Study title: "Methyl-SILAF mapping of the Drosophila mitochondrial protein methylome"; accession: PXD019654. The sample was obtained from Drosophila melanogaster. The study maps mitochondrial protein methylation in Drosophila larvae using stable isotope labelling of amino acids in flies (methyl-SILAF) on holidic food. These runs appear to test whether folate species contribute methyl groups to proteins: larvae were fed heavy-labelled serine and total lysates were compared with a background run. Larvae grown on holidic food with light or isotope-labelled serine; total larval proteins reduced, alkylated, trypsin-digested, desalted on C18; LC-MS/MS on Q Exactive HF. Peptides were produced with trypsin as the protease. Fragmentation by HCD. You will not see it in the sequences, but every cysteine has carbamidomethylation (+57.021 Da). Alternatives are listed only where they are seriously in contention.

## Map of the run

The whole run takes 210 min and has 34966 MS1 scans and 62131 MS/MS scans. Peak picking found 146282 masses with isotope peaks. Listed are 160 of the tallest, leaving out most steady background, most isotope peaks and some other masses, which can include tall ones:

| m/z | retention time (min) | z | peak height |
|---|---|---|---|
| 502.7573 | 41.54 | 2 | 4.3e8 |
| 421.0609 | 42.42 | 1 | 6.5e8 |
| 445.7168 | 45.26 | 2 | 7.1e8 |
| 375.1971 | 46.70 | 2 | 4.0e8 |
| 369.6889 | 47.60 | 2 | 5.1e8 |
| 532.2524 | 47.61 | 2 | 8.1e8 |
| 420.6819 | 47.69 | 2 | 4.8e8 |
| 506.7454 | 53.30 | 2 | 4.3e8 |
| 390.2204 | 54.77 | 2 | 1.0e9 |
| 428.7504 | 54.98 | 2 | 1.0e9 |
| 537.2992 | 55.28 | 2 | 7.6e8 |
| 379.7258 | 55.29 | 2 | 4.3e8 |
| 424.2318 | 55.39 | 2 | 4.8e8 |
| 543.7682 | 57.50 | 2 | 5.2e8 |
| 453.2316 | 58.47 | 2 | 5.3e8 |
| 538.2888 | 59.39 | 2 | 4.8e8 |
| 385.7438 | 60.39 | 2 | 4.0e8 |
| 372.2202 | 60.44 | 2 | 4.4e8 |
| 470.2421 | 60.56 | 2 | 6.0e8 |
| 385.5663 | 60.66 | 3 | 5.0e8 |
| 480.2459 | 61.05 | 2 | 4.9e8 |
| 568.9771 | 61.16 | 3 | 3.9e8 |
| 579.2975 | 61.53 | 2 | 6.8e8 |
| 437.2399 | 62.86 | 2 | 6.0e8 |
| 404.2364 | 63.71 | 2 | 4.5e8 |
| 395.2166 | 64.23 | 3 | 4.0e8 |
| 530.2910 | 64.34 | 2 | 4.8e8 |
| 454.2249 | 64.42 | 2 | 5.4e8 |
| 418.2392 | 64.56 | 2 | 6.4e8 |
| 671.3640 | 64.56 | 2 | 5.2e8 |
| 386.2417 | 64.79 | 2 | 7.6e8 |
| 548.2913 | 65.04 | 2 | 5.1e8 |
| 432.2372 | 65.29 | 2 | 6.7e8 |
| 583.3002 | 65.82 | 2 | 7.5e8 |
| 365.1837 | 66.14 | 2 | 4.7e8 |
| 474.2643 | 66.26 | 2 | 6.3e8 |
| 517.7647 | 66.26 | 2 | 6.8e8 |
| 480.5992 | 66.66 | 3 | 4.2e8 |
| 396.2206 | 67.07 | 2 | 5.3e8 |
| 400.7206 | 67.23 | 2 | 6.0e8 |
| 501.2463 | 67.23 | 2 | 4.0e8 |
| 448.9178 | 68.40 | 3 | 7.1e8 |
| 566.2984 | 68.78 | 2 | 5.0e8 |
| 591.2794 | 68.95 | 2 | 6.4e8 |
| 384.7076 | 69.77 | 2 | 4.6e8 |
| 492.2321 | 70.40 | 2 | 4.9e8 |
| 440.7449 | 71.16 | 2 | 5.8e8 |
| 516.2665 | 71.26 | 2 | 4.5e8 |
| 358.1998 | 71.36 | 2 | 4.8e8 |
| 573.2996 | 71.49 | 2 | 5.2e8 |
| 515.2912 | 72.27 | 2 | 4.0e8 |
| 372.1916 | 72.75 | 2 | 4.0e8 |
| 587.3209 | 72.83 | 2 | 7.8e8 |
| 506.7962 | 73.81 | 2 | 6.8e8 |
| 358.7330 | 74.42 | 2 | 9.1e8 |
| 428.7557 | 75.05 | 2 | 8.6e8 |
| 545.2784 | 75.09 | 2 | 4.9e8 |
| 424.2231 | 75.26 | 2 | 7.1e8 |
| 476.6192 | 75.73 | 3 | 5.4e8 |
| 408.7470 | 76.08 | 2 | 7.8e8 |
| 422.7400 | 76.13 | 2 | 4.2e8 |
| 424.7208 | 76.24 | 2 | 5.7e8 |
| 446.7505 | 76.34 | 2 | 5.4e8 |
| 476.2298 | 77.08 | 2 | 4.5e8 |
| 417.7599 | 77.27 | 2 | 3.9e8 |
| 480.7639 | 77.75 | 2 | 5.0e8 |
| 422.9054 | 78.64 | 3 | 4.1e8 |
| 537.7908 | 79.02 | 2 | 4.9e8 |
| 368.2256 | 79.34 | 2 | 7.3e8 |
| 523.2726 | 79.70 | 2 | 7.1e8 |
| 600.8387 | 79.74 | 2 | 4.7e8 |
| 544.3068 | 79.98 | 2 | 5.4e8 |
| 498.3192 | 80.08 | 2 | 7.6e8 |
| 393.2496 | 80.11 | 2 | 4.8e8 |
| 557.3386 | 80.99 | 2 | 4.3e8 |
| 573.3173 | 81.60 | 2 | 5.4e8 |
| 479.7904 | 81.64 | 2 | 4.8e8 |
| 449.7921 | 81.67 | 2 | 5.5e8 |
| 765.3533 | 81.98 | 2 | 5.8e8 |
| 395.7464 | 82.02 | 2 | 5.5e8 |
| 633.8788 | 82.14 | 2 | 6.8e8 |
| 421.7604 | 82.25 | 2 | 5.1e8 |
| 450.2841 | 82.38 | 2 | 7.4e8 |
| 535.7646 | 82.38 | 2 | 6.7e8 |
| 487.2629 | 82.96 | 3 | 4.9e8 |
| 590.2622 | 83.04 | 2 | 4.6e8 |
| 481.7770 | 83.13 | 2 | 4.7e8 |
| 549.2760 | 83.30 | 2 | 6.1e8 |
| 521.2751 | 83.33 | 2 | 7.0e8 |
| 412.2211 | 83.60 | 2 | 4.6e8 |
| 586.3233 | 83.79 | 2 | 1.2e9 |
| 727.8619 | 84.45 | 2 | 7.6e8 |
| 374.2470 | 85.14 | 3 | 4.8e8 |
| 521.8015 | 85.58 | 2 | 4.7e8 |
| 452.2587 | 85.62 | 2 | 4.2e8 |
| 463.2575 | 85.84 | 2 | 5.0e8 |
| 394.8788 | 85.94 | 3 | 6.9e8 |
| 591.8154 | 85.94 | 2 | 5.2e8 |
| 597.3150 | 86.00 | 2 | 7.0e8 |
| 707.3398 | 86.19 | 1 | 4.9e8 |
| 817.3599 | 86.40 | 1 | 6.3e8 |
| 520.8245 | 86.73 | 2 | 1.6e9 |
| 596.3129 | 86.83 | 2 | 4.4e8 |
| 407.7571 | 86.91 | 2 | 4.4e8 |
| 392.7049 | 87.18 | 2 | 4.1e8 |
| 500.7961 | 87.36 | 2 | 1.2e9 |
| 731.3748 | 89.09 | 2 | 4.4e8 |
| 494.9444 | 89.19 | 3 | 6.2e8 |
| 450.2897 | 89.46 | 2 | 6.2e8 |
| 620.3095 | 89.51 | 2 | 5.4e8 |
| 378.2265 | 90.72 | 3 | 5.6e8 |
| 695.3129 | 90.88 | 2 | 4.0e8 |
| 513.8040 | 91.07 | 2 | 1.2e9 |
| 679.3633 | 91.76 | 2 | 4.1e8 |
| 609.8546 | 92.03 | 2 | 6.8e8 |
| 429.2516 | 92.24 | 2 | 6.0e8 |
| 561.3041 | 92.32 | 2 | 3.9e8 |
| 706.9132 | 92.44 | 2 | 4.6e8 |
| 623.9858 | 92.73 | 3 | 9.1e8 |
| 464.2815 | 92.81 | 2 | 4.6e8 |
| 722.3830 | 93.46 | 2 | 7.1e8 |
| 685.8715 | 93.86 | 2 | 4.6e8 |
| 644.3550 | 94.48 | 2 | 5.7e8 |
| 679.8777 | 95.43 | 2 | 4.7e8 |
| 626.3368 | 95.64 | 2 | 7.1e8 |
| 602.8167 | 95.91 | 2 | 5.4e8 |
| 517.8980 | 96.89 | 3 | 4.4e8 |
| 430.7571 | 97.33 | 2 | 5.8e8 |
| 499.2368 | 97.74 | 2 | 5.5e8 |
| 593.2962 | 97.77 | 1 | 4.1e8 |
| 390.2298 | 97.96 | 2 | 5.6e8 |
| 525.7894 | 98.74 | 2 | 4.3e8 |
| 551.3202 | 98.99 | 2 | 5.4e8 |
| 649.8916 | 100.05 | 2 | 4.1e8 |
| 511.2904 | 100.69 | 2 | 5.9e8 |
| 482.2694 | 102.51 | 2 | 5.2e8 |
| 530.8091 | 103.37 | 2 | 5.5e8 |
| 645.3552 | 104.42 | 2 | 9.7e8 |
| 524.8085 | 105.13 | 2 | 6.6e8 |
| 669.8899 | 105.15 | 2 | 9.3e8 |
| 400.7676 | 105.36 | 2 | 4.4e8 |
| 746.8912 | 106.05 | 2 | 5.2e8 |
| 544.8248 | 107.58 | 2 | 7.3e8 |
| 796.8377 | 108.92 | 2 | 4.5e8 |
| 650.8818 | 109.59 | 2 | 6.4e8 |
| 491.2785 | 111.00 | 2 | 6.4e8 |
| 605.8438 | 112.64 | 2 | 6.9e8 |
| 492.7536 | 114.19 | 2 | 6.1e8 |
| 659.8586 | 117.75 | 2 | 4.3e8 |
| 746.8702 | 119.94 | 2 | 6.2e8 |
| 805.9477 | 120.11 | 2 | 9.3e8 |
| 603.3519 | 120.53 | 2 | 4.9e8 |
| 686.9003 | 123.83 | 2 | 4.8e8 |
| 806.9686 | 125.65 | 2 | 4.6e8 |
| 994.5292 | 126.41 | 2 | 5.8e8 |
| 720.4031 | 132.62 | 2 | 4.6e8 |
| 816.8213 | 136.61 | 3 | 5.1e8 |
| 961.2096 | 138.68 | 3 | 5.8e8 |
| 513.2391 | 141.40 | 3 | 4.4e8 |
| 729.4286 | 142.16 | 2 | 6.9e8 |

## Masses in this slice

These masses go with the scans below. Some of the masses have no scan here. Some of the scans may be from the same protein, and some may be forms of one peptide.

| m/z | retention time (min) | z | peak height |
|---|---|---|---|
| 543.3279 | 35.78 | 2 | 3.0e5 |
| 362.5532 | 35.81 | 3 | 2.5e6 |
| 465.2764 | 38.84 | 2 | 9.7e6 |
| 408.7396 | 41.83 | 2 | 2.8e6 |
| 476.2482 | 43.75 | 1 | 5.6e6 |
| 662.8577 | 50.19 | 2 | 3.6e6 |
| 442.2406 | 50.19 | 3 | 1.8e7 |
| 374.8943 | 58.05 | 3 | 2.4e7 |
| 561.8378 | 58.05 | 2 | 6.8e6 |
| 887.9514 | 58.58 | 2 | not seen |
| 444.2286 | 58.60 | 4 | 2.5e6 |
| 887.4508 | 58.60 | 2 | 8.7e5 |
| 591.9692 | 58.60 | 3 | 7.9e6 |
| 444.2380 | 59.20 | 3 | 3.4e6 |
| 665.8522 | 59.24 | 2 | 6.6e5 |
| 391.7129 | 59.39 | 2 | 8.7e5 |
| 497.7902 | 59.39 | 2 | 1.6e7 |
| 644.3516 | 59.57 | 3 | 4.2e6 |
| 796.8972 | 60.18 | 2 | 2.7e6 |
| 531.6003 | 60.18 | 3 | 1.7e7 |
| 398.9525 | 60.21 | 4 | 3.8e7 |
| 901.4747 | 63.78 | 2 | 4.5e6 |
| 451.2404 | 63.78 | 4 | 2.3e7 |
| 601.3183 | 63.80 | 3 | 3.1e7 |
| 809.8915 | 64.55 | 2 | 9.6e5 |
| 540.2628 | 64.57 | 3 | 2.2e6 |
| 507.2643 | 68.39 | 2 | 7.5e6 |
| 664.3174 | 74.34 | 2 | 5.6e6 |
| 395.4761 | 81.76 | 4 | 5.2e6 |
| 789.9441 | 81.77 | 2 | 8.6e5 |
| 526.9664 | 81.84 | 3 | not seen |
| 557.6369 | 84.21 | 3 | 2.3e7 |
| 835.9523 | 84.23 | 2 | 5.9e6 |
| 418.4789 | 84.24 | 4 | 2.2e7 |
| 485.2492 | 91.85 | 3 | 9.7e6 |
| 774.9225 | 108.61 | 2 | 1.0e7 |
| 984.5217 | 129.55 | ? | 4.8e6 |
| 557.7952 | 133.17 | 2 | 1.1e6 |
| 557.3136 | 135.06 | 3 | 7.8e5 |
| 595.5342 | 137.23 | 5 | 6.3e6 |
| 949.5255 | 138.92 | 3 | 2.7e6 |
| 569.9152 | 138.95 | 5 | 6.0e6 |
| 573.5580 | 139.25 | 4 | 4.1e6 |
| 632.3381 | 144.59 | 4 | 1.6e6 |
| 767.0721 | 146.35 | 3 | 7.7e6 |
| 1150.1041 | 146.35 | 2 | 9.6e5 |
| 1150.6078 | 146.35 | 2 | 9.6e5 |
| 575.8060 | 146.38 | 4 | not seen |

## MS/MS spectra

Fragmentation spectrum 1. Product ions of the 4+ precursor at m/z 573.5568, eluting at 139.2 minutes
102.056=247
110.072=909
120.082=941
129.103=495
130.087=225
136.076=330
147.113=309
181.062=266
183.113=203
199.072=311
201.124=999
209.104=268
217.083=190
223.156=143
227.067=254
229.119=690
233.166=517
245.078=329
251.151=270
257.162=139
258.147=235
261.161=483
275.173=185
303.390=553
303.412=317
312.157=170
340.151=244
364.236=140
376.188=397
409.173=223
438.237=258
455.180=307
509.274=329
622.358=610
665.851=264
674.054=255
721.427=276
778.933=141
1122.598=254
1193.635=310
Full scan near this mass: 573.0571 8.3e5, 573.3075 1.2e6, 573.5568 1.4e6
Peak identities: 201.124 -> internal-DL-CO, 120.082 -> imm. F, 110.072 -> imm. H, 229.119 -> internal-DL, 622.358 -> y5, 233.166 -> internal-LF-CO, 129.103 -> y1-H2O, 261.161 -> internal-LF, 376.188 -> internal-DLF, 136.076 -> imm. Y, 509.274 -> y4, 245.078 -> b2, 1193.635 -> y10, 147.113 -> y1, 455.180 -> b4-H2O, 721.427 -> y6, 251.151 -> internal-LH, 209.104 -> internal-HA, 665.851 -> y11²⁺, 438.237 -> y3, 227.067 -> b2-H2O, 1122.598 -> y9, 102.056 -> a1, 340.151 -> b3-H2O, 258.147 -> y2-NH3, 130.087 -> y1-NH3, 217.083 -> a2, 275.173 -> y2, 223.156 -> internal-LH-CO, 778.933 -> y13²⁺, 364.236 -> internal-ILH, 257.162 -> y2-H2O
Best match: EDLDLFILHAYTHVLAYQK at M+2
Chance of being right: 0.99

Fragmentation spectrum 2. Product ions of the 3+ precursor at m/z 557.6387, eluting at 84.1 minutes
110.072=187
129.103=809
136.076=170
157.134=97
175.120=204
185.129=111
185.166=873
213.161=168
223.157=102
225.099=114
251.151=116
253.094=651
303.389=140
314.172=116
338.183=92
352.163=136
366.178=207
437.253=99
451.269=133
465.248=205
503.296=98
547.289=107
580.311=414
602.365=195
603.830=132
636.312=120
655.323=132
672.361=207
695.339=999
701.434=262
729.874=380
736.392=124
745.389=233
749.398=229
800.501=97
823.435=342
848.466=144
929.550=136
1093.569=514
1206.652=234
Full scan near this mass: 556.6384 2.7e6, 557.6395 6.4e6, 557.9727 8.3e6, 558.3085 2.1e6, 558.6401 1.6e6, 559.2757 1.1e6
Peak identities: 695.339 -> y5, 185.166 -> a2, 253.094 -> internal-DH, 1093.569 -> y9, 580.311 -> y4, 729.874 -> y12²⁺, 823.435 -> y6, 1206.652 -> y10, 749.398 -> b7, 366.178 -> internal-DHI, 672.361 -> y11²⁺, 465.248 -> b4, 175.120 -> y1, 110.072 -> imm. H, 136.076 -> imm. Y, 213.161 -> b2, 848.466 -> b8, 352.163 -> internal-VDH, 451.269 -> y3, 603.830 -> y10²⁺, 251.151 -> internal-HI, 225.099 -> internal-DH-CO, 547.289 -> y9²⁺, 223.157 -> internal-HI-CO, 437.253 -> a4, 338.183 -> y2
Best match: LVDHIGNVKDELYR
Chance of being right: 0.99

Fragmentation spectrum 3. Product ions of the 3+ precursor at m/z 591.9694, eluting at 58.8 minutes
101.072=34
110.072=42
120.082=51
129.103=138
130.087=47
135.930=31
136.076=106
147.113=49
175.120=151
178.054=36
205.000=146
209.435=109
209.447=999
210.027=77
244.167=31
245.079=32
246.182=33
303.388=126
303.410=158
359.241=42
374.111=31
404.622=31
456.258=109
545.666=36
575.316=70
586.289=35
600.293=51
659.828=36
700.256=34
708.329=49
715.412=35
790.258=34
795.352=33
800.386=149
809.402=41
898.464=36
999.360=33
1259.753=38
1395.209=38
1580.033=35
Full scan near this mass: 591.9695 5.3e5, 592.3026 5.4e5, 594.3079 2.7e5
Peak identities: 175.120 -> y1, 800.386 -> b15²⁺, 456.258 -> b4, 575.316 -> y5, 600.293 -> b11²⁺, 708.329 -> b13²⁺, 359.241 -> y3, 809.402 -> y15²⁺, 659.828 -> y12²⁺, 586.289 -> precursor-NH3³⁺
Best match: RAIDSVRGDNDSEALR
Chance of being right: 0.90

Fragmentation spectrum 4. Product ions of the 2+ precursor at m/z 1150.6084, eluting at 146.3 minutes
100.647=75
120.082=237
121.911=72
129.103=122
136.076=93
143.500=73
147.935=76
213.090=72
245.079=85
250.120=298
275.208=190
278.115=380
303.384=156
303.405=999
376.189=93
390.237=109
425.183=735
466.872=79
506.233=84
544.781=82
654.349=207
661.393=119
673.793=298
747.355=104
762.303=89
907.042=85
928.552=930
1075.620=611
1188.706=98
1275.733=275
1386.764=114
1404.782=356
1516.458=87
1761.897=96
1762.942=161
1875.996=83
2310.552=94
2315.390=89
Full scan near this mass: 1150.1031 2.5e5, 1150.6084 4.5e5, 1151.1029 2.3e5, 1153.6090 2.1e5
Peak identities: 928.552 -> y9, 425.183 -> b3, 1075.620 -> y10, 278.115 -> b2, 1404.782 -> y13, 250.120 -> a2, 1275.733 -> y12, 120.082 -> imm. F, 275.208 -> y2, 129.103 -> y1-H2O, 661.393 -> y6, 1386.764 -> y13-H2O, 390.237 -> y3, 1188.706 -> y11, 376.189 -> internal-FID, 136.076 -> imm. Y, 245.079 -> internal-DE
Best match: NYFIDEIESIFPGLSLADKK at M+1
Chance of being right: 0.99

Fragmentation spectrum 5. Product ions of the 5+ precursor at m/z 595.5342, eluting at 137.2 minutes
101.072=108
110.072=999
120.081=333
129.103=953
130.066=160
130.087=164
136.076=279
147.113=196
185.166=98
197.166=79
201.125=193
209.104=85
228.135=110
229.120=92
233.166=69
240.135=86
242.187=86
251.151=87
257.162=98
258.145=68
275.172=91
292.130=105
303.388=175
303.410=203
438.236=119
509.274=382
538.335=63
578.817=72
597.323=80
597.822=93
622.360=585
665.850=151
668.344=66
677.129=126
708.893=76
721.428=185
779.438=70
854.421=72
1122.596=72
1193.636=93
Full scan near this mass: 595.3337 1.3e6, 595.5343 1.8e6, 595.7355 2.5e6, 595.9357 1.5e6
Peak identities: 110.072 -> imm. H, 129.103 -> y1-H2O, 622.360 -> y5, 509.274 -> y4, 120.081 -> imm. F, 136.076 -> imm. Y, 147.113 -> y1, 201.125 -> internal-LS, 721.428 -> y6, 130.087 -> y1-NH3, 665.850 -> y11²⁺, 438.236 -> y3, 228.135 -> internal-LN, 101.072 -> imm. Q, 292.130 -> internal-YQ, 257.162 -> y2-H2O, 597.822 -> y10²⁺ isotope, 1193.636 -> y10, 229.120 -> internal-DL, 275.172 -> y2, 251.151 -> internal-LH, 242.187 -> b2, 209.104 -> internal-HA, 597.323 -> y10²⁺, 708.893 -> b12²⁺, 578.817 -> b10²⁺, 1122.596 -> y9, 258.145 -> y2-NH3, 538.335 -> b5-H2O
Best match: KLNLSKEDLDLFILHAYTHVLAYQK at M+1
Chance of being right: 0.99

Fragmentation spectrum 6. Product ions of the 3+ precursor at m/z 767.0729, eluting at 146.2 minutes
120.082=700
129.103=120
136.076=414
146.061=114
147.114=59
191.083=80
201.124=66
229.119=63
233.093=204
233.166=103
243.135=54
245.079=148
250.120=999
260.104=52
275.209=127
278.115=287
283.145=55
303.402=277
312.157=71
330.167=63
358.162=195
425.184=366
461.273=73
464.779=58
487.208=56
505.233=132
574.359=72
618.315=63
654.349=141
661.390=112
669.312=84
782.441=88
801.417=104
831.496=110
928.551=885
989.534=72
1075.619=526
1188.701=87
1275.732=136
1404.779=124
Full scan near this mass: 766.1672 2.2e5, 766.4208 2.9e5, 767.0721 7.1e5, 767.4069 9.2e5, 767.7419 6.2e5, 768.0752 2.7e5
Peak identities: 250.120 -> a2, 928.551 -> y9, 120.082 -> imm. F, 1075.619 -> y10, 136.076 -> imm. Y, 425.184 -> b3, 278.115 -> b2, 358.162 -> internal-IDE, 245.079 -> internal-DE, 1275.732 -> y12, 505.233 -> internal-FIDE, 275.209 -> y2, 1404.779 -> y13, 129.103 -> y1-H2O, 661.390 -> y6, 831.496 -> y8, 1188.701 -> y11, 461.273 -> y4, 574.359 -> y5, 312.157 -> internal-IES-H2O, 201.124 -> internal-SI, 229.119 -> internal-ID, 330.167 -> internal-IES, 147.114 -> y1, 464.779 -> y9²⁺, 487.208 -> internal-DEIE, 243.135 -> internal-EI, 260.104 -> b2-H2O
Best match: NYFIDEIESIFPGLSLADKK
Chance of being right: 0.99

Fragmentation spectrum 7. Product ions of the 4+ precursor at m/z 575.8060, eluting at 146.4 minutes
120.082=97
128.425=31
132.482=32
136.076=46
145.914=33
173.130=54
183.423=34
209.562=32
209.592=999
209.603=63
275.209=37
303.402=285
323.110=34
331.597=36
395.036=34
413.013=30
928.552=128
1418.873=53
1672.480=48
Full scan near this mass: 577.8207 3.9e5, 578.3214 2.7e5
Peak identities: 928.552 -> y9, 120.082 -> imm. F, 136.076 -> imm. Y, 275.209 -> y2
Best match: NYFIDEIESIFPGLSLADKK at M+1
Chance of being right: 0.50

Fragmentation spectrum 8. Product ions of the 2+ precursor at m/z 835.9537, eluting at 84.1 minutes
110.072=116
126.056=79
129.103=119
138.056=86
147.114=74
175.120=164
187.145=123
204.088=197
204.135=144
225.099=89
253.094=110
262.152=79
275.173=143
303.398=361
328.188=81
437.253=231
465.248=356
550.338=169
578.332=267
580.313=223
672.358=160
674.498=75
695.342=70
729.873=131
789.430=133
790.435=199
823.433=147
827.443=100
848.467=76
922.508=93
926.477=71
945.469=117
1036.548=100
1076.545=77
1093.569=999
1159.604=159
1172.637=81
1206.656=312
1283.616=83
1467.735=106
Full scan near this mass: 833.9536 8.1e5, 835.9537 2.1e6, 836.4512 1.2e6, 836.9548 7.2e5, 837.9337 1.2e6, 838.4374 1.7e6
The same neutral mass as scan 2, at another charge and at about the same time. The peaks in common include scan 2's y1, y4, y5, y6, y9, y10, y11²⁺ and y12²⁺.
Peak identities: 1093.569 -> y9, 465.248 -> b4, 1206.656 -> y10, 578.332 -> b5, 437.253 -> a4, 580.313 -> y4, 550.338 -> a5, 175.120 -> y1, 672.358 -> y11²⁺, 823.433 -> y6, 729.873 -> y12²⁺, 110.072 -> imm. H, 253.094 -> internal-DH, 1036.548 -> y8, 827.443 -> precursor-NH3²⁺, 922.508 -> y7, 225.099 -> internal-DH-CO, 328.188 -> b3, 1076.545 -> y9-NH3, 848.467 -> b8, 695.342 -> y5
Best match: LVDHIGNVKDELYR
Chance of being right: 0.99

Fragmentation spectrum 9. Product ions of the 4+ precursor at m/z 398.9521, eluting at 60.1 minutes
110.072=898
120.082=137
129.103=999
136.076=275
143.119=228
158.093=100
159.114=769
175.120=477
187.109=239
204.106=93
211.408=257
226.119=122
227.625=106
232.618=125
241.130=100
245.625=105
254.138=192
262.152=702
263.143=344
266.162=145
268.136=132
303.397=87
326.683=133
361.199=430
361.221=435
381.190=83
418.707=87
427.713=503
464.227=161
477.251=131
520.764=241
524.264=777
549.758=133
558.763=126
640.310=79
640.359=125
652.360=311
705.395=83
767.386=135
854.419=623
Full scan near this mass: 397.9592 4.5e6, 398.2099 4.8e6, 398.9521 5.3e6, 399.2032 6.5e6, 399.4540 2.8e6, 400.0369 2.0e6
Peak identities: 110.072 -> imm. H, 524.264 -> y3, 159.114 -> internal-SV-CO, 854.419 -> y6, 427.713 -> y6²⁺, 175.120 -> y1, 361.199 -> y2, 652.360 -> y4, 136.076 -> imm. Y, 520.764 -> y8²⁺, 187.109 -> internal-SV, 464.227 -> b4-H2O, 266.162 -> b2, 767.386 -> y5, 326.683 -> y4²⁺, 268.136 -> b5-H2O²⁺, 477.251 -> y7²⁺, 232.618 -> b4-H2O²⁺, 158.093 -> y1-NH3, 418.707 -> y6-H2O²⁺, 381.190 -> b3, 640.310 -> b6
Best match: HKDTASVSDKYWR
Chance of being right: 0.99

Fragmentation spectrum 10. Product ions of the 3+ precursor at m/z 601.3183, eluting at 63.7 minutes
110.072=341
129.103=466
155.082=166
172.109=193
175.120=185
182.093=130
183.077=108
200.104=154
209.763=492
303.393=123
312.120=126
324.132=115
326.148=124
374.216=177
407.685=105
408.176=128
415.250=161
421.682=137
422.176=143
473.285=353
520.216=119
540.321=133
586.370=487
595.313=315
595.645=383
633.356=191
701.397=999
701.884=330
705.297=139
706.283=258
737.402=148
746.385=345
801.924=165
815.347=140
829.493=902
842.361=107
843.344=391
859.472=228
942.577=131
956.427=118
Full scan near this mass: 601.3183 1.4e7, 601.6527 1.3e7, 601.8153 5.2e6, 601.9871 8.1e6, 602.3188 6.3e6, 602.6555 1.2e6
Peak identities: 701.397 -> y6, 829.493 -> y7, 586.370 -> y5, 843.344 -> b8-NH3, 595.645 -> precursor-NH3³⁺, 473.285 -> y4, 110.072 -> imm. H, 701.884 -> y12²⁺, 595.313 -> precursor-H2O³⁺, 706.283 -> b7-NH3, 172.109 -> a2, 633.356 -> y11²⁺, 175.120 -> y1, 374.216 -> y3, 801.924 -> y14²⁺, 415.250 -> y7²⁺, 200.104 -> b2, 737.402 -> y13²⁺, 422.176 -> b8-NH3²⁺, 705.297 -> b7-H2O, 421.682 -> b8-H2O²⁺, 540.321 -> y9²⁺, 942.577 -> y8, 182.093 -> b2-H2O, 312.120 -> b3-NH3, 520.216 -> b5-NH3, 956.427 -> b9-NH3, 324.132 -> internal-HAD, 183.077 -> b2-NH3, 842.361 -> b8-H2O
Best match: QAEAHADHIKDIVAQR
Chance of being right: 0.99

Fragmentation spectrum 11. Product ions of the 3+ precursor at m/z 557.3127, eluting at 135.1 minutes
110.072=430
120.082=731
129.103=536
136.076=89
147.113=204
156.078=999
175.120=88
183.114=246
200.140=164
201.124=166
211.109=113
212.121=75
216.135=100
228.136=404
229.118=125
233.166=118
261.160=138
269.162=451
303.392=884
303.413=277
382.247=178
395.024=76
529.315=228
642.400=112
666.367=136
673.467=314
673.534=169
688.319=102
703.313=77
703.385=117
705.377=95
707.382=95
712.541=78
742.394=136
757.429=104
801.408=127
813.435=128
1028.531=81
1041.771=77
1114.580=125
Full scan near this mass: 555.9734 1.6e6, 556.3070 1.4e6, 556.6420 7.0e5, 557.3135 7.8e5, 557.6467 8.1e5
Peak identities: 156.078 -> y1, 120.082 -> imm. F, 269.162 -> y2, 110.072 -> imm. H, 228.136 -> b2, 183.114 -> internal-LS-H2O, 529.315 -> y4, 382.247 -> y3, 201.124 -> internal-LS, 200.140 -> a2, 261.160 -> internal-LF, 1114.580 -> y9, 229.118 -> internal-DL, 233.166 -> internal-LF-CO, 211.109 -> b2-NH3, 642.400 -> y5, 757.429 -> y6, 216.135 -> internal-SK, 1028.531 -> b9
Best match: LNLSKEDLDLFILH
Chance of being right: 0.99

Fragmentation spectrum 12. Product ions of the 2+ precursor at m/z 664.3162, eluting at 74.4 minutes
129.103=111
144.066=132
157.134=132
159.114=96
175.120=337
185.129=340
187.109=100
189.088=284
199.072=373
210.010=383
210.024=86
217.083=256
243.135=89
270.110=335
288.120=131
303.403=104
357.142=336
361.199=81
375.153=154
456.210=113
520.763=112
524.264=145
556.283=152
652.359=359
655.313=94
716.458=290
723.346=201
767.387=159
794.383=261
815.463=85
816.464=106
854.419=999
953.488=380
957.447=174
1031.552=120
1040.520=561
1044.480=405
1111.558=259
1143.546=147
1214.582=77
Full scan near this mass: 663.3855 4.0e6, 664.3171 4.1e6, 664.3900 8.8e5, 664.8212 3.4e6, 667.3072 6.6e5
Against scan 9, the neutral mass is about 265.16 Da lighter. The peaks in common include that scan's y1, y2, y3, y4, y5, y6 and y8²⁺. Shifted by that mass: that scan's b6 to 375.153 (b4 here).
Peak identities: 854.419 -> y6, 1040.520 -> y8, 953.488 -> y7, 199.072 -> b2-H2O, 652.359 -> y4, 175.120 -> y1, 357.142 -> b4-H2O, 270.110 -> b3-H2O, 189.088 -> a2, 1111.558 -> y9, 217.083 -> b2, 767.387 -> y5, 375.153 -> b4, 556.283 -> y9²⁺, 524.264 -> y3, 288.120 -> b3, 456.210 -> b5-H2O, 520.763 -> y8²⁺, 187.109 -> internal-SV, 159.114 -> internal-SV-CO, 655.313 -> precursor-H2O²⁺, 361.199 -> y2
Best match: DTASVSDKYWR
Chance of being right: 0.90

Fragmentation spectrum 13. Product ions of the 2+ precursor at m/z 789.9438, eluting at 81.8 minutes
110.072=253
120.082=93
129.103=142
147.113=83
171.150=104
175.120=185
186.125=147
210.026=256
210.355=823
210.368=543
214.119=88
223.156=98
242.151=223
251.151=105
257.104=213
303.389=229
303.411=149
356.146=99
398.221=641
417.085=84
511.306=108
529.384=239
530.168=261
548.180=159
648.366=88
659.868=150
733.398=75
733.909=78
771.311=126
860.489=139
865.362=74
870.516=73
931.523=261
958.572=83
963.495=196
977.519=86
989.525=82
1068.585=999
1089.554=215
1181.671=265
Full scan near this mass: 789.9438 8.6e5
Peak identities: 1068.585 -> y9, 398.221 -> b3, 1181.671 -> y10, 931.523 -> y8, 110.072 -> imm. H, 529.384 -> y4, 175.120 -> y1, 659.868 -> y11²⁺, 860.489 -> y7, 511.306 -> b4, 251.151 -> internal-HI, 223.156 -> internal-HI-CO, 120.082 -> imm. F, 648.366 -> b5, 733.398 -> y12²⁺
Best match: IFHIHAESDKLLR
Chance of being right: 0.99

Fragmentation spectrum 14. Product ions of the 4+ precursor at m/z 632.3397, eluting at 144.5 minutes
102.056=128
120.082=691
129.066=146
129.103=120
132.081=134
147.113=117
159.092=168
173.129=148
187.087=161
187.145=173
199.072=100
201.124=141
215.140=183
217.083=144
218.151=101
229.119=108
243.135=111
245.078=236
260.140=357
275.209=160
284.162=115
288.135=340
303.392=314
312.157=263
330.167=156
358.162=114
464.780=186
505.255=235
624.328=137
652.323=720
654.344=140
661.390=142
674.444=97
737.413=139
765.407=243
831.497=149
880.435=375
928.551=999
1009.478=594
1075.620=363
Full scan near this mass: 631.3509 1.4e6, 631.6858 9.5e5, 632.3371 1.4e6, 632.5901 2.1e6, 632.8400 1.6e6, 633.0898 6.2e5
Against scan 6, this peptide measures about 227.13 Da heavier. The peaks in common include scan 6's y1, y2, y6, y8, y9, y9²⁺ and y10. Shifted by that mass: that scan's b2 to 505.255 (b4 here), b3 to 652.323 (b5 here).
Peak identities: 928.551 -> y9, 652.323 -> b5, 120.082 -> imm. F, 1009.478 -> b8, 880.435 -> b7, 1075.620 -> y10, 312.157 -> internal-IES-H2O, 765.407 -> b6, 245.078 -> internal-DE, 505.255 -> b4, 464.780 -> y9²⁺, 215.140 -> internal-EI-CO, 275.209 -> y2, 330.167 -> internal-IES, 831.497 -> y8, 173.129 -> internal-SI-CO, 217.083 -> internal-ES, 661.390 -> y6, 201.124 -> internal-SI, 737.413 -> a6, 624.328 -> a5, 102.056 -> imm. E, 129.103 -> y1-H2O, 147.113 -> y1, 358.162 -> internal-IDE, 243.135 -> internal-EI, 229.119 -> internal-ID, 199.072 -> internal-ES-H2O
Best match: ARNYFIDEIESIFPGLSLADKK
Chance of being right: 0.99

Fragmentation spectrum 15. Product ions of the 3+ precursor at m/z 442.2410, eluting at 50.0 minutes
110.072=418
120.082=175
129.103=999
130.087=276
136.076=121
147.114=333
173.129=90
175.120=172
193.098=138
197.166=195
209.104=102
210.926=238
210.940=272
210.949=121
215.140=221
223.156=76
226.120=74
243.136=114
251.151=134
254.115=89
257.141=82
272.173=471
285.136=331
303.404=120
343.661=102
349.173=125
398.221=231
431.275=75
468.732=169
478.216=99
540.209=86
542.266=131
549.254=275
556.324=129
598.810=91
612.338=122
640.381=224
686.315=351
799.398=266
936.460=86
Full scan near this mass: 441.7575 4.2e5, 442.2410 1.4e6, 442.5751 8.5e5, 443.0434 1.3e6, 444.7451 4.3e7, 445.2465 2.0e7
Peak identities: 129.103 -> y1-H2O, 110.072 -> imm. H, 686.315 -> y6, 147.114 -> y1, 130.087 -> y1-NH3, 549.254 -> y5, 799.398 -> y7, 398.221 -> internal-IFH, 120.082 -> imm. F, 468.732 -> y8²⁺, 542.266 -> y9²⁺, 349.173 -> y3, 343.661 -> y6²⁺, 478.216 -> y4, 598.810 -> y10²⁺, 936.460 -> y8
Best match: KIFHIHAESDK
Chance of being right: 0.99

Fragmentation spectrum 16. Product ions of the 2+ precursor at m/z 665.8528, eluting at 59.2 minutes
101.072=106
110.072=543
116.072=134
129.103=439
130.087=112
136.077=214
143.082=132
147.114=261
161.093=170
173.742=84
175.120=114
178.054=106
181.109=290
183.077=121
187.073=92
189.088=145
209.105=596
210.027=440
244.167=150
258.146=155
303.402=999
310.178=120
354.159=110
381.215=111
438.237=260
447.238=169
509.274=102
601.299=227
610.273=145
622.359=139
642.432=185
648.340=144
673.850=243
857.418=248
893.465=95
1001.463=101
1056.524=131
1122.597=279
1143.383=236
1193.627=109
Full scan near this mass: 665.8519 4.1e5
Peak identities: 209.105 -> b2, 110.072 -> imm. H, 129.103 -> y1-H2O, 181.109 -> a2, 1122.597 -> y9, 147.114 -> y1, 438.237 -> y3, 136.077 -> imm. Y, 447.238 -> b8²⁺, 258.146 -> y2-NH3, 610.273 -> b5, 622.359 -> y5, 1056.524 -> b9, 130.087 -> y1-NH3, 354.159 -> b3-H2O, 1193.627 -> y10, 101.072 -> imm. Q, 509.274 -> y4, 893.465 -> b8
Best match: HAYTHVLAYQK
Chance of being right: 0.99

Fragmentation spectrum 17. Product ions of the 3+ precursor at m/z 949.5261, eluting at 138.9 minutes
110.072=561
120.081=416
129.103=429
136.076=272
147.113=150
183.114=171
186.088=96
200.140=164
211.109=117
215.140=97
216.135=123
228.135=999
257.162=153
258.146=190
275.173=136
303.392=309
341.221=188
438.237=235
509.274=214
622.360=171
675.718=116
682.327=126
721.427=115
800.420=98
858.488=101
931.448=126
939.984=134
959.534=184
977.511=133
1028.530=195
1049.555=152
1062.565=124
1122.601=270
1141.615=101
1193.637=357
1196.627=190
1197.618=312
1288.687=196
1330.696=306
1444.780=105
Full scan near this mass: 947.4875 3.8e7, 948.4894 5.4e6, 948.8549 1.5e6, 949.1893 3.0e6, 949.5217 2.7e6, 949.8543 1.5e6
Peak identities: 228.135 -> b2, 110.072 -> imm. H, 129.103 -> y1-H2O, 120.081 -> imm. F, 1193.637 -> y10, 1330.696 -> y11, 136.076 -> imm. Y, 1122.601 -> y9, 438.237 -> y3, 509.274 -> y4, 1288.687 -> b11, 1028.530 -> b9, 258.146 -> y2-NH3, 341.221 -> b3, 959.534 -> y8, 622.360 -> y5, 200.140 -> a2, 257.162 -> y2-H2O, 147.113 -> y1, 275.173 -> y2, 1062.565 -> b18²⁺, 216.135 -> internal-SK, 211.109 -> b2-NH3, 721.427 -> y6, 858.488 -> y7, 1141.615 -> b10, 800.420 -> b7
Best match: LNLSKEDLDLFILHAYTHVLAYQK at M+2
Chance of being right: 0.99

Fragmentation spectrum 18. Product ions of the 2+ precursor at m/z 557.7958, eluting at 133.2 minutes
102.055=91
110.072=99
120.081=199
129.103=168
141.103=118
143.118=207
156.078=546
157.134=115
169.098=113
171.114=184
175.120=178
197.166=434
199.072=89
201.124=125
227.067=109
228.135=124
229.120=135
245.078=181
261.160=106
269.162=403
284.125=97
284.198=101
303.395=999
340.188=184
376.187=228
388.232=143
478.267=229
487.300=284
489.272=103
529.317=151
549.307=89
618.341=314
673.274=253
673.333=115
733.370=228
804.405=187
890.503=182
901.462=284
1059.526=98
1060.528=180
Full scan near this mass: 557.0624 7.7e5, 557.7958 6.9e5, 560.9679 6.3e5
Compared with scan 11, the neutral mass is about 555.34 Da lighter. The peaks in common include that scan's y1, y2 and y4.
Peak identities: 156.078 -> y1, 269.162 -> y2, 376.187 -> internal-DLF, 120.081 -> imm. F, 245.078 -> b2, 529.317 -> y4, 227.067 -> b2-H2O, 489.272 -> internal-LDLF, 110.072 -> imm. H, 102.055 -> a1
Best match: EDLDLFILH
Chance of being right: 0.98

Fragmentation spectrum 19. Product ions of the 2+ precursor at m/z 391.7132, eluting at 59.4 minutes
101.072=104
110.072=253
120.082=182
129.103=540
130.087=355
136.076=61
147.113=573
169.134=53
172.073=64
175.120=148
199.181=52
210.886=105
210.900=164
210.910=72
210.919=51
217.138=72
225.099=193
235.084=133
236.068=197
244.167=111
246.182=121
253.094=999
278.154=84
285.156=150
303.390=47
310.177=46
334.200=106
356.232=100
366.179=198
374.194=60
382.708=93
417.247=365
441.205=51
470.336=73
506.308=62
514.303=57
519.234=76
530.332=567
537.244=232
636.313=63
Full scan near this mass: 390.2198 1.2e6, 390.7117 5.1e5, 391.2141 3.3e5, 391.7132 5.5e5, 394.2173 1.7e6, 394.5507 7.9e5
Peak identities: 253.094 -> b2, 147.113 -> y1, 530.332 -> y5, 129.103 -> y1-H2O, 417.247 -> y4, 130.087 -> y1-NH3, 110.072 -> imm. H, 537.244 -> b5, 366.179 -> b3, 225.099 -> a2, 285.156 -> internal-IGN, 235.084 -> b2-H2O, 246.182 -> y2, 334.200 -> y6²⁺, 382.708 -> precursor-H2O²⁺, 519.234 -> b5-H2O, 172.073 -> internal-GN, 636.313 -> b6
Best match: DHIGNVK
Chance of being right: 0.98

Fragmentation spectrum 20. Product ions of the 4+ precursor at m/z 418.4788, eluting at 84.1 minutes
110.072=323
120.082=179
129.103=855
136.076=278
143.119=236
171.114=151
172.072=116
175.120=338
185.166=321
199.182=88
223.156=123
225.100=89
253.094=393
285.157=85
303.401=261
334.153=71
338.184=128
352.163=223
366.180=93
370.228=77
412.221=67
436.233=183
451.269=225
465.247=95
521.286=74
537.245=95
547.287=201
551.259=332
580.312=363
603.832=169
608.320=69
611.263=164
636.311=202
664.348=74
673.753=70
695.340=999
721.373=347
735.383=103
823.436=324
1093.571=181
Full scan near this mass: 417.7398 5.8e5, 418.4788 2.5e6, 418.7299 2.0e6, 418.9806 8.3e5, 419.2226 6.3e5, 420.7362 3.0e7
Same neutral mass as scan 8, in a different charge state and at about the same time. The peaks in common include that scan's b4, y1, y4, y5, y6 and y9.
Peak identities: 695.340 -> y5, 253.094 -> internal-DH, 580.312 -> y4, 175.120 -> y1, 823.436 -> y6, 110.072 -> imm. H, 185.166 -> a2, 136.076 -> imm. Y, 143.119 -> internal-IG-CO, 451.269 -> y3, 352.163 -> internal-VDH, 547.287 -> y9²⁺, 1093.571 -> y9, 603.832 -> y10²⁺, 171.114 -> internal-IG, 338.184 -> y2, 172.072 -> internal-GN, 465.247 -> b4, 366.180 -> internal-DHI, 225.100 -> internal-DH-CO, 285.157 -> internal-IGN, 412.221 -> y6²⁺
Best match: LVDHIGNVKDELYR
Chance of being right: 0.99

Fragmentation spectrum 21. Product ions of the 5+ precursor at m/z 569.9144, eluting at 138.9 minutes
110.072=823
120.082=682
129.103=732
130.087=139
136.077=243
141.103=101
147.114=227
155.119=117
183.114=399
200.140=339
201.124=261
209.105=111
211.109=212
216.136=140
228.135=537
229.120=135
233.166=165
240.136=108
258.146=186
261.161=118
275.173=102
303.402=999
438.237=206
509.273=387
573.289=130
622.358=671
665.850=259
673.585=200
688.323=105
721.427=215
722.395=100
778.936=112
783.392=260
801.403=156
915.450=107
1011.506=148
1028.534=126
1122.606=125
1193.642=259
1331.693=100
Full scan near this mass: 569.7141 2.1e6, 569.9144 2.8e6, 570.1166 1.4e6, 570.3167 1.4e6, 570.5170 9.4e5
Peak identities: 110.072 -> imm. H, 129.103 -> y1-H2O, 120.082 -> imm. F, 622.358 -> y5, 228.135 -> b2, 183.114 -> internal-LS-H2O, 509.273 -> y4, 200.140 -> a2, 201.124 -> internal-LS, 783.392 -> b7-NH3, 1193.642 -> y10, 665.850 -> y11²⁺, 136.077 -> imm. Y, 147.114 -> y1, 721.427 -> y6, 211.109 -> b2-NH3, 438.237 -> y3, 258.146 -> y2-NH3, 233.166 -> internal-LF-CO, 1011.506 -> b9-NH3, 216.136 -> internal-SK, 130.087 -> y1-NH3, 229.120 -> internal-DL, 1028.534 -> b9, 1122.606 -> y9, 261.161 -> internal-LF, 778.936 -> y13²⁺, 209.105 -> internal-HA, 275.173 -> y2, 722.395 -> y12²⁺
Best match: LNLSKEDLDLFILHAYTHVLAYQK at M+1
Chance of being right: 0.98

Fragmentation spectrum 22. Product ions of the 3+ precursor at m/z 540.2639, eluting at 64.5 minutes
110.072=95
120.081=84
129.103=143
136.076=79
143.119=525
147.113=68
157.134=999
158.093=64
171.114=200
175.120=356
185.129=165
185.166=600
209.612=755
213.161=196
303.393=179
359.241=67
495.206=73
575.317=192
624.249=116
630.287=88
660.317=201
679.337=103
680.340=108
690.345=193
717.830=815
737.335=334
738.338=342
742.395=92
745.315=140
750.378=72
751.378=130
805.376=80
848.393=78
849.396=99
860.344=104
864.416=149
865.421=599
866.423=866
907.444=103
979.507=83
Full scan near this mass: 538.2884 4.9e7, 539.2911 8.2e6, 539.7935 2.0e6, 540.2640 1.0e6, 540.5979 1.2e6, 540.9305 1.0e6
Relative to scan 3, this peptide measures about 155.12 Da lighter. Shared peaks include that scan's y1, y3 and y5.
Peak identities: 157.134 -> a2, 717.830 -> y13²⁺, 175.120 -> y1, 660.317 -> y12²⁺, 690.345 -> y6, 575.317 -> y5, 185.129 -> b2, 805.376 -> y7, 359.241 -> y3, 158.093 -> y1-NH3
Best match: AIDSVRGDN[Deamidated]DSEALR
Chance of being right: 0.98

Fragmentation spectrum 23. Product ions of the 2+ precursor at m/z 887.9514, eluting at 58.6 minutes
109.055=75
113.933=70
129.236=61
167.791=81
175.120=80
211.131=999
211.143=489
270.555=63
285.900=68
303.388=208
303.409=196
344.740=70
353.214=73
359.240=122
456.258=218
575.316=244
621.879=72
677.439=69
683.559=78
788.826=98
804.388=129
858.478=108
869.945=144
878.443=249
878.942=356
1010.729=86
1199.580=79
Peak identities: 878.942 -> precursor-NH3²⁺, 878.443 -> precursor-H2O²⁺, 575.316 -> y5, 456.258 -> b4, 804.388 -> y7, 359.240 -> y3, 175.120 -> y1, 1199.580 -> b11
Best match: RAIDSVRGDNDSEALR at M+1
Chance of being right: 0.90

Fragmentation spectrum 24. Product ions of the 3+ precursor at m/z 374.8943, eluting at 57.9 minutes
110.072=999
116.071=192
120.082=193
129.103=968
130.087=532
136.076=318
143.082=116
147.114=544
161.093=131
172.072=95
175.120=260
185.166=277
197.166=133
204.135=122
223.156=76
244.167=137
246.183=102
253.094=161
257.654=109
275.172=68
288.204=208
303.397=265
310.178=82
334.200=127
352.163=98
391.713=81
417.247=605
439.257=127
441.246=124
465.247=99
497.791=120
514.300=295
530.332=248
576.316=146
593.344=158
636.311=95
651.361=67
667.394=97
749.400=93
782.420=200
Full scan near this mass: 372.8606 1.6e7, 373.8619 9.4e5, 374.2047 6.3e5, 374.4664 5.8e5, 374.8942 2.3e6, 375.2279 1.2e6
Compared with scan 19, this peptide measures about 340.25 Da heavier. Shared peaks include scan 19's y1, y2, y4, y5 and y6²⁺. Moved by the same mass: scan 19's b2 to 593.344 (b5 here).
Peak identities: 110.072 -> imm. H, 129.103 -> y1-H2O, 417.247 -> y4, 147.114 -> y1, 130.087 -> y1-NH3, 530.332 -> y5, 782.420 -> y7, 253.094 -> internal-DH, 593.344 -> b5, 576.316 -> b5-NH3, 334.200 -> y6²⁺, 441.246 -> y8²⁺, 497.791 -> y9²⁺, 246.183 -> y2, 465.247 -> internal-LVDH, 352.163 -> internal-VDH, 667.394 -> y6, 172.072 -> internal-GN, 391.713 -> y7²⁺
Best match: KLVDHIGNVK
Chance of being right: 0.99

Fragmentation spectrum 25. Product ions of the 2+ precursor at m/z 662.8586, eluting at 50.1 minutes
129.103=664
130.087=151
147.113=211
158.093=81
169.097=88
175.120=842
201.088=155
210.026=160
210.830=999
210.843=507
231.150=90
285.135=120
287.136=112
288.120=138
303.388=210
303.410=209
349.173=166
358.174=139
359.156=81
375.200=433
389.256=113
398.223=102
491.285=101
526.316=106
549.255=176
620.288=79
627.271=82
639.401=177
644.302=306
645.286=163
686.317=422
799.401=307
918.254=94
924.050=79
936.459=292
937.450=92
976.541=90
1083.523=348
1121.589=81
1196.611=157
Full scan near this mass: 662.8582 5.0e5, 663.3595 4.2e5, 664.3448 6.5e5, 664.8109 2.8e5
Same neutral mass as scan 15, at another charge and at about the same time. The peaks in common include scan 15's y1, y3, y5, y6, y7 and y8.
Peak identities: 129.103 -> y1-H2O, 686.317 -> y6, 1083.523 -> y9, 799.401 -> y7, 936.459 -> y8, 147.113 -> y1, 639.401 -> b5, 549.255 -> y5, 349.173 -> y3, 1196.611 -> y10, 130.087 -> y1-NH3, 288.120 -> internal-AES, 389.256 -> b3, 526.316 -> b4, 398.223 -> internal-IFH, 976.541 -> b8
Best match: KIFHIHAESDK
Chance of being right: 0.99

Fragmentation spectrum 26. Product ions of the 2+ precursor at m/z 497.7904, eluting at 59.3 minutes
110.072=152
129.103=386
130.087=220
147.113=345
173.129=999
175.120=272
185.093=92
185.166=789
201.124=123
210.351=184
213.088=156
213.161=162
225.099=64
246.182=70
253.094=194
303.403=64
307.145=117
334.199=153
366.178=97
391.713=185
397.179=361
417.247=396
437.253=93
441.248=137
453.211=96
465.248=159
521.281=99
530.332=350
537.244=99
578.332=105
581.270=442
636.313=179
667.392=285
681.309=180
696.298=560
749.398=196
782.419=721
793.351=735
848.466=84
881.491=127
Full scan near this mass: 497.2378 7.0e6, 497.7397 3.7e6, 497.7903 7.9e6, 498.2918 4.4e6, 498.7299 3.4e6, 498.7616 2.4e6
Against scan 24, the neutral mass is about 128.09 Da lighter. Recurring here: scan 24's y2, y4, y5, y6, y6²⁺, y7, y7²⁺ and y8²⁺. Shifted by that mass: scan 24's b5 to 465.248 (b4 here).
Peak identities: 185.166 -> a2, 782.419 -> y7, 417.247 -> y4, 129.103 -> y1-H2O, 530.332 -> y5, 147.113 -> y1, 667.392 -> y6, 130.087 -> y1-NH3, 749.398 -> b7, 253.094 -> internal-DH, 391.713 -> y7²⁺, 213.161 -> b2, 465.248 -> b4, 334.199 -> y6²⁺, 110.072 -> imm. H, 441.248 -> y8²⁺, 881.491 -> y8, 578.332 -> b5, 366.178 -> internal-DHI, 437.253 -> a4, 848.466 -> b8, 246.182 -> y2, 225.099 -> internal-DH-CO
Best match: LVDHIGNVK
Chance of being right: 0.99

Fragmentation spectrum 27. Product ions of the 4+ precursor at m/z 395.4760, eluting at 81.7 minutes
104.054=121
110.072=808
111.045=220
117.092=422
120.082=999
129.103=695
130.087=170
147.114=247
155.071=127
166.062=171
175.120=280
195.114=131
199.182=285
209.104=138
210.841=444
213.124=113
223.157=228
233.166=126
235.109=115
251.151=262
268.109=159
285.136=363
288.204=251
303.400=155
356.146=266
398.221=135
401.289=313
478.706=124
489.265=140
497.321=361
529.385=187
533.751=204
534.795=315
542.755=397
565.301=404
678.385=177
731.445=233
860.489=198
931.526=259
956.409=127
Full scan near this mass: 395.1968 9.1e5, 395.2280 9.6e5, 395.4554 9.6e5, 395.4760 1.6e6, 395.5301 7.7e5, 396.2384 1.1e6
Same neutral mass as scan 13, at another charge and at about the same time. Recurring here: that scan's b3, y1, y4, y7 and y8.
Peak identities: 120.082 -> imm. F, 110.072 -> imm. H, 534.795 -> y9²⁺, 401.289 -> y3, 175.120 -> y1, 931.526 -> y8, 288.204 -> y2, 731.445 -> y6, 860.489 -> y7, 529.385 -> y4, 398.221 -> b3, 233.166 -> a2
Best match: IFHIHAESDKLLR
Chance of being right: 0.99

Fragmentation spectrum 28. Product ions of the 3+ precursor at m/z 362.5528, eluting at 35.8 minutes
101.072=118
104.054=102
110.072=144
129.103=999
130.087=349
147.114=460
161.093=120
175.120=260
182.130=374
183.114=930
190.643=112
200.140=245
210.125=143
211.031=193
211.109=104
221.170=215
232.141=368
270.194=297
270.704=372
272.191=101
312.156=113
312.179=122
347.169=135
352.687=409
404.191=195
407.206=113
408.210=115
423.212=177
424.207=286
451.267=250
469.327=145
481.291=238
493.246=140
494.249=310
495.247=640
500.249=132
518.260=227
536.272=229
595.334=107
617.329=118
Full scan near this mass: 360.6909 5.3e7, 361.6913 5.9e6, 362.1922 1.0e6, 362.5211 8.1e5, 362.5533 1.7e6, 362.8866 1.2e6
Peak identities: 129.103 -> y1-H2O, 147.114 -> y1, 130.087 -> y1-NH3, 518.260 -> y4, 469.327 -> b4, 500.249 -> y4-H2O, 101.072 -> imm. Q, 617.329 -> y5, 190.643 -> b3-H2O²⁺
Best match: RKLAVENQK
Chance of being right: 0.90

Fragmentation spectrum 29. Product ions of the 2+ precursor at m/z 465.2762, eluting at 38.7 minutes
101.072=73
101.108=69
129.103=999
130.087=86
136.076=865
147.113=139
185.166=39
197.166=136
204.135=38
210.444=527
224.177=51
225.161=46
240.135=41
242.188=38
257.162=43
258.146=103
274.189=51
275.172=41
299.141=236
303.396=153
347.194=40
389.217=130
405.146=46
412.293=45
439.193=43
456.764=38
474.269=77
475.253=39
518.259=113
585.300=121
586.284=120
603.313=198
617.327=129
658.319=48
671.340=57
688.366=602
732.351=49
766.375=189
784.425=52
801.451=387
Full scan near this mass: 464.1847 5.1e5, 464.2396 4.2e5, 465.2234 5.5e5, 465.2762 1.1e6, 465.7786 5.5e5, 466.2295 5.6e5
Compared with scan 28, this peptide measures about 156.10 Da lighter. Recurring here: that scan's y1, y4 and y5.
Peak identities: 129.103 -> y1-H2O, 688.366 -> y6, 801.451 -> y7, 147.113 -> y1, 389.217 -> y3, 617.327 -> y5, 518.259 -> y4, 258.146 -> y2-NH3, 130.087 -> y1-NH3, 101.072 -> imm. Q, 101.108 -> a1, 671.340 -> y6-NH3, 784.425 -> y7-NH3, 224.177 -> b2-H2O, 225.161 -> b2-NH3, 412.293 -> b4, 257.162 -> y2-H2O, 275.172 -> y2, 242.188 -> b2, 456.764 -> precursor-NH3²⁺
Best match: KLAVENQK
Chance of being right: 0.99

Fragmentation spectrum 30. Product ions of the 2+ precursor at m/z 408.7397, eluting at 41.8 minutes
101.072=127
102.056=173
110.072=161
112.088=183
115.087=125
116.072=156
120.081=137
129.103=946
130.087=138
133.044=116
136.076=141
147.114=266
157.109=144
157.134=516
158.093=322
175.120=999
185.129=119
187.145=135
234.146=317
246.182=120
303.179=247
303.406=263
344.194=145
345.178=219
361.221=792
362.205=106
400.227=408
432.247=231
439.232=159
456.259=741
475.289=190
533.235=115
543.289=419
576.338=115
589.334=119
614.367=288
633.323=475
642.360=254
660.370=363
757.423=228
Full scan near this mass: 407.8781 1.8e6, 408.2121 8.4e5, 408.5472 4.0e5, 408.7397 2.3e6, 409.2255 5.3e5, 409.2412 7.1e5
Peak identities: 175.120 -> y1, 361.221 -> y3, 456.259 -> b4, 157.134 -> internal-AI-CO, 543.289 -> b5, 400.227 -> precursor-NH3²⁺, 660.370 -> y6, 158.093 -> y1-NH3, 614.367 -> a6, 642.360 -> b6, 112.088 -> imm. R-NH3, 439.232 -> b4-NH3, 344.194 -> y3-NH3, 157.109 -> y1-H2O, 185.129 -> internal-AI, 589.334 -> y5
Best match: RAIDSVR
Chance of being right: 0.99

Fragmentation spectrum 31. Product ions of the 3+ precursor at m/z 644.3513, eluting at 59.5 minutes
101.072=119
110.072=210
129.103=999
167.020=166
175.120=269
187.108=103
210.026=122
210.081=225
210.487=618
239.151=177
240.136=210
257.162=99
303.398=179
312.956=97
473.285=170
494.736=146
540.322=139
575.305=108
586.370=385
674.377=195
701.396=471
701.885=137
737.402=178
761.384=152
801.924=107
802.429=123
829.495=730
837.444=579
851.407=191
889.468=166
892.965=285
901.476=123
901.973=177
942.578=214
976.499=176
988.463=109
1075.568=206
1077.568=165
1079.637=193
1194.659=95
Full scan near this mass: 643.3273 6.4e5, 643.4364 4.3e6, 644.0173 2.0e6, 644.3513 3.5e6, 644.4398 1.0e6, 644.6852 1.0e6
Peak identities: 829.495 -> y7, 837.444 -> y15²⁺, 701.396 -> y6, 586.370 -> y5, 892.965 -> y16-NH3²⁺, 175.120 -> y1, 942.578 -> y8, 110.072 -> imm. H, 240.136 -> b2-NH3, 1079.637 -> y9, 851.407 -> b8, 737.402 -> y13²⁺, 901.973 -> y16²⁺ isotope, 239.151 -> b2-H2O, 473.285 -> y4, 494.736 -> b9²⁺, 540.322 -> y9²⁺, 701.885 -> y12²⁺, 802.429 -> y14²⁺ isotope, 901.476 -> y16²⁺, 101.072 -> imm. Q, 988.463 -> b9, 801.924 -> y14²⁺, 257.162 -> b2, 1194.659 -> y10
Best match: KQAEAHADHIKDIVAQR at M+1
Chance of being right: 0.99

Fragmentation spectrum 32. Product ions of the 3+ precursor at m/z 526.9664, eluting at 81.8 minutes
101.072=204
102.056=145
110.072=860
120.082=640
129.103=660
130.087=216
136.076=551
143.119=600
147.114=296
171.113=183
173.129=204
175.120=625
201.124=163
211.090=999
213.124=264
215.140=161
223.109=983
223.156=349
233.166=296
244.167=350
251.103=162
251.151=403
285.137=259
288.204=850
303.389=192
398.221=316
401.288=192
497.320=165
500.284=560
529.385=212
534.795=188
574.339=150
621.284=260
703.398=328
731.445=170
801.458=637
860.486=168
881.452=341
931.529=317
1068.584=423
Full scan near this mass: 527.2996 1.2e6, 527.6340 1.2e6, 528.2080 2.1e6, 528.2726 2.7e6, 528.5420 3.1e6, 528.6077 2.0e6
The same neutral mass as scan 27, at another charge and at about the same time. The peaks in common include that scan's y1, y2, y3, y4, y6, y7, y8 and y9²⁺.
Peak identities: 110.072 -> imm. H, 288.204 -> y2, 120.082 -> imm. F, 175.120 -> y1, 1068.584 -> y9, 931.529 -> y8, 398.221 -> b3, 233.166 -> a2, 529.385 -> y4, 401.288 -> y3, 534.795 -> y9²⁺, 731.445 -> y6, 860.486 -> y7, 102.056 -> imm. E
Best match: IFHIHAESDKLLR
Chance of being right: 0.99

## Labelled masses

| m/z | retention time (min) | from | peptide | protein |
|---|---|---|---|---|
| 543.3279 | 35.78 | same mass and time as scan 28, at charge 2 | RKLAVENQK | Mitofilin |
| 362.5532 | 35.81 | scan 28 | RKLAVENQK | Mitofilin |
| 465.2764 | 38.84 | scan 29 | KLAVENQK | Mitofilin |
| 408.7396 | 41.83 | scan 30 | RAIDSVR | Mitofilin |
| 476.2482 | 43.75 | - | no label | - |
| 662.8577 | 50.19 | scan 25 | KIFHIHAESDK | Mitofilin |
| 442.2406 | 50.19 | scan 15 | KIFHIHAESDK | Mitofilin |
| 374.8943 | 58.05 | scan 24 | KLVDHIGNVK | Mitofilin |
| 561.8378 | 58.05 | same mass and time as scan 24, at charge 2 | KLVDHIGNVK | Mitofilin |
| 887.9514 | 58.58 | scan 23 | RAIDSVRGDNDSEALR at M+1 | Mitofilin |
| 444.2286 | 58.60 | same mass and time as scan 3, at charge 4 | RAIDSVRGDNDSEALR | Mitofilin |
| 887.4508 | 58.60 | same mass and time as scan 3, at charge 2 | RAIDSVRGDNDSEALR | Mitofilin |
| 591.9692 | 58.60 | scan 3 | RAIDSVRGDNDSEALR | Mitofilin |
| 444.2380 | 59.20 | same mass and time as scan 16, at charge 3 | HAYTHVLAYQK | Mitofilin |
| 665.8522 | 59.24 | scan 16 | HAYTHVLAYQK | Mitofilin |
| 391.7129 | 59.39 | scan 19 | DHIGNVK | Mitofilin |
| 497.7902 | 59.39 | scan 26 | LVDHIGNVK | Mitofilin |
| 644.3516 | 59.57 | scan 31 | KQAEAHADHIKDIVAQR at M+1 | Mitofilin |
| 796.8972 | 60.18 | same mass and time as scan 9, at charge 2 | HKDTASVSDKYWR | Mitofilin |
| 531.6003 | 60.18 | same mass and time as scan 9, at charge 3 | HKDTASVSDKYWR | Mitofilin |
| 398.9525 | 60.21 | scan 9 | HKDTASVSDKYWR | Mitofilin |
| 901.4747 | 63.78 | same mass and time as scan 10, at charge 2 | QAEAHADHIKDIVAQR | Mitofilin |
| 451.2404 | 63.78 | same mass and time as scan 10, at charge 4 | QAEAHADHIKDIVAQR | Mitofilin |
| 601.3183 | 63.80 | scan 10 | QAEAHADHIKDIVAQR | Mitofilin |
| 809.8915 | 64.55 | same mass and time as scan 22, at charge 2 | AIDSVRGDN[Deamidated]DSEALR | Mitofilin |
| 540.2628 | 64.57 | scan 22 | AIDSVRGDN[Deamidated]DSEALR | Mitofilin |
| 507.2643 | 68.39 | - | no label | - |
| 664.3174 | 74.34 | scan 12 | DTASVSDKYWR | Mitofilin |
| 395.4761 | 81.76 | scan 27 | IFHIHAESDKLLR | Mitofilin |
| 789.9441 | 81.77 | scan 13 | IFHIHAESDKLLR | Mitofilin |
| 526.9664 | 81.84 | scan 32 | IFHIHAESDKLLR | Mitofilin |
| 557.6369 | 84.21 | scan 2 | LVDHIGNVKDELYR | Mitofilin |
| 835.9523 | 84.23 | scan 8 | LVDHIGNVKDELYR | Mitofilin |
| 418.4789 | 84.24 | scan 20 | LVDHIGNVKDELYR | Mitofilin |
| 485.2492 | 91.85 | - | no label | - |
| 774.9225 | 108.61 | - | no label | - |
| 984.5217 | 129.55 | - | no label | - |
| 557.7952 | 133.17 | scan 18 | EDLDLFILH | Mitofilin |
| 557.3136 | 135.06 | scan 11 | LNLSKEDLDLFILH | Mitofilin |
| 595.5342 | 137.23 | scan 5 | KLNLSKEDLDLFILHAYTHVLAYQK at M+1 | Mitofilin |
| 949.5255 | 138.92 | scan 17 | LNLSKEDLDLFILHAYTHVLAYQK at M+2 | Mitofilin |
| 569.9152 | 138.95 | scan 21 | LNLSKEDLDLFILHAYTHVLAYQK at M+1 | Mitofilin |
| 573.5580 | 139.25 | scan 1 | EDLDLFILHAYTHVLAYQK at M+2 | Mitofilin |
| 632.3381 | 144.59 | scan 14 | ARNYFIDEIESIFPGLSLADKK | Mitofilin |
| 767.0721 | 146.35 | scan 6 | NYFIDEIESIFPGLSLADKK | Mitofilin |
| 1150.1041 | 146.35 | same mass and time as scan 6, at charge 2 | NYFIDEIESIFPGLSLADKK | Mitofilin |
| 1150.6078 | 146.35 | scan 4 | NYFIDEIESIFPGLSLADKK at M+1 | Mitofilin |
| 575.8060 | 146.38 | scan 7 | NYFIDEIESIFPGLSLADKK at M+1 (uncertain) | Mitofilin, if the peptide is right |

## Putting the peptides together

- Scans 1, 2, 3, 4, 5, 6, 8, 9, 10, 11, 12, 13, 14, 15, 16, 17, 18, 19, 20, 21, 22, 23, 24, 25, 26, 27, 28, 29, 30, 31 and 32: 23 peptides of MICOS complex subunit Mic60 (Mitofilin, P91928). These scans cover residues 327-354, 359-404, 419-434, 446-468 and 473-489 of its 739 residues. Scan 7 may belong here too.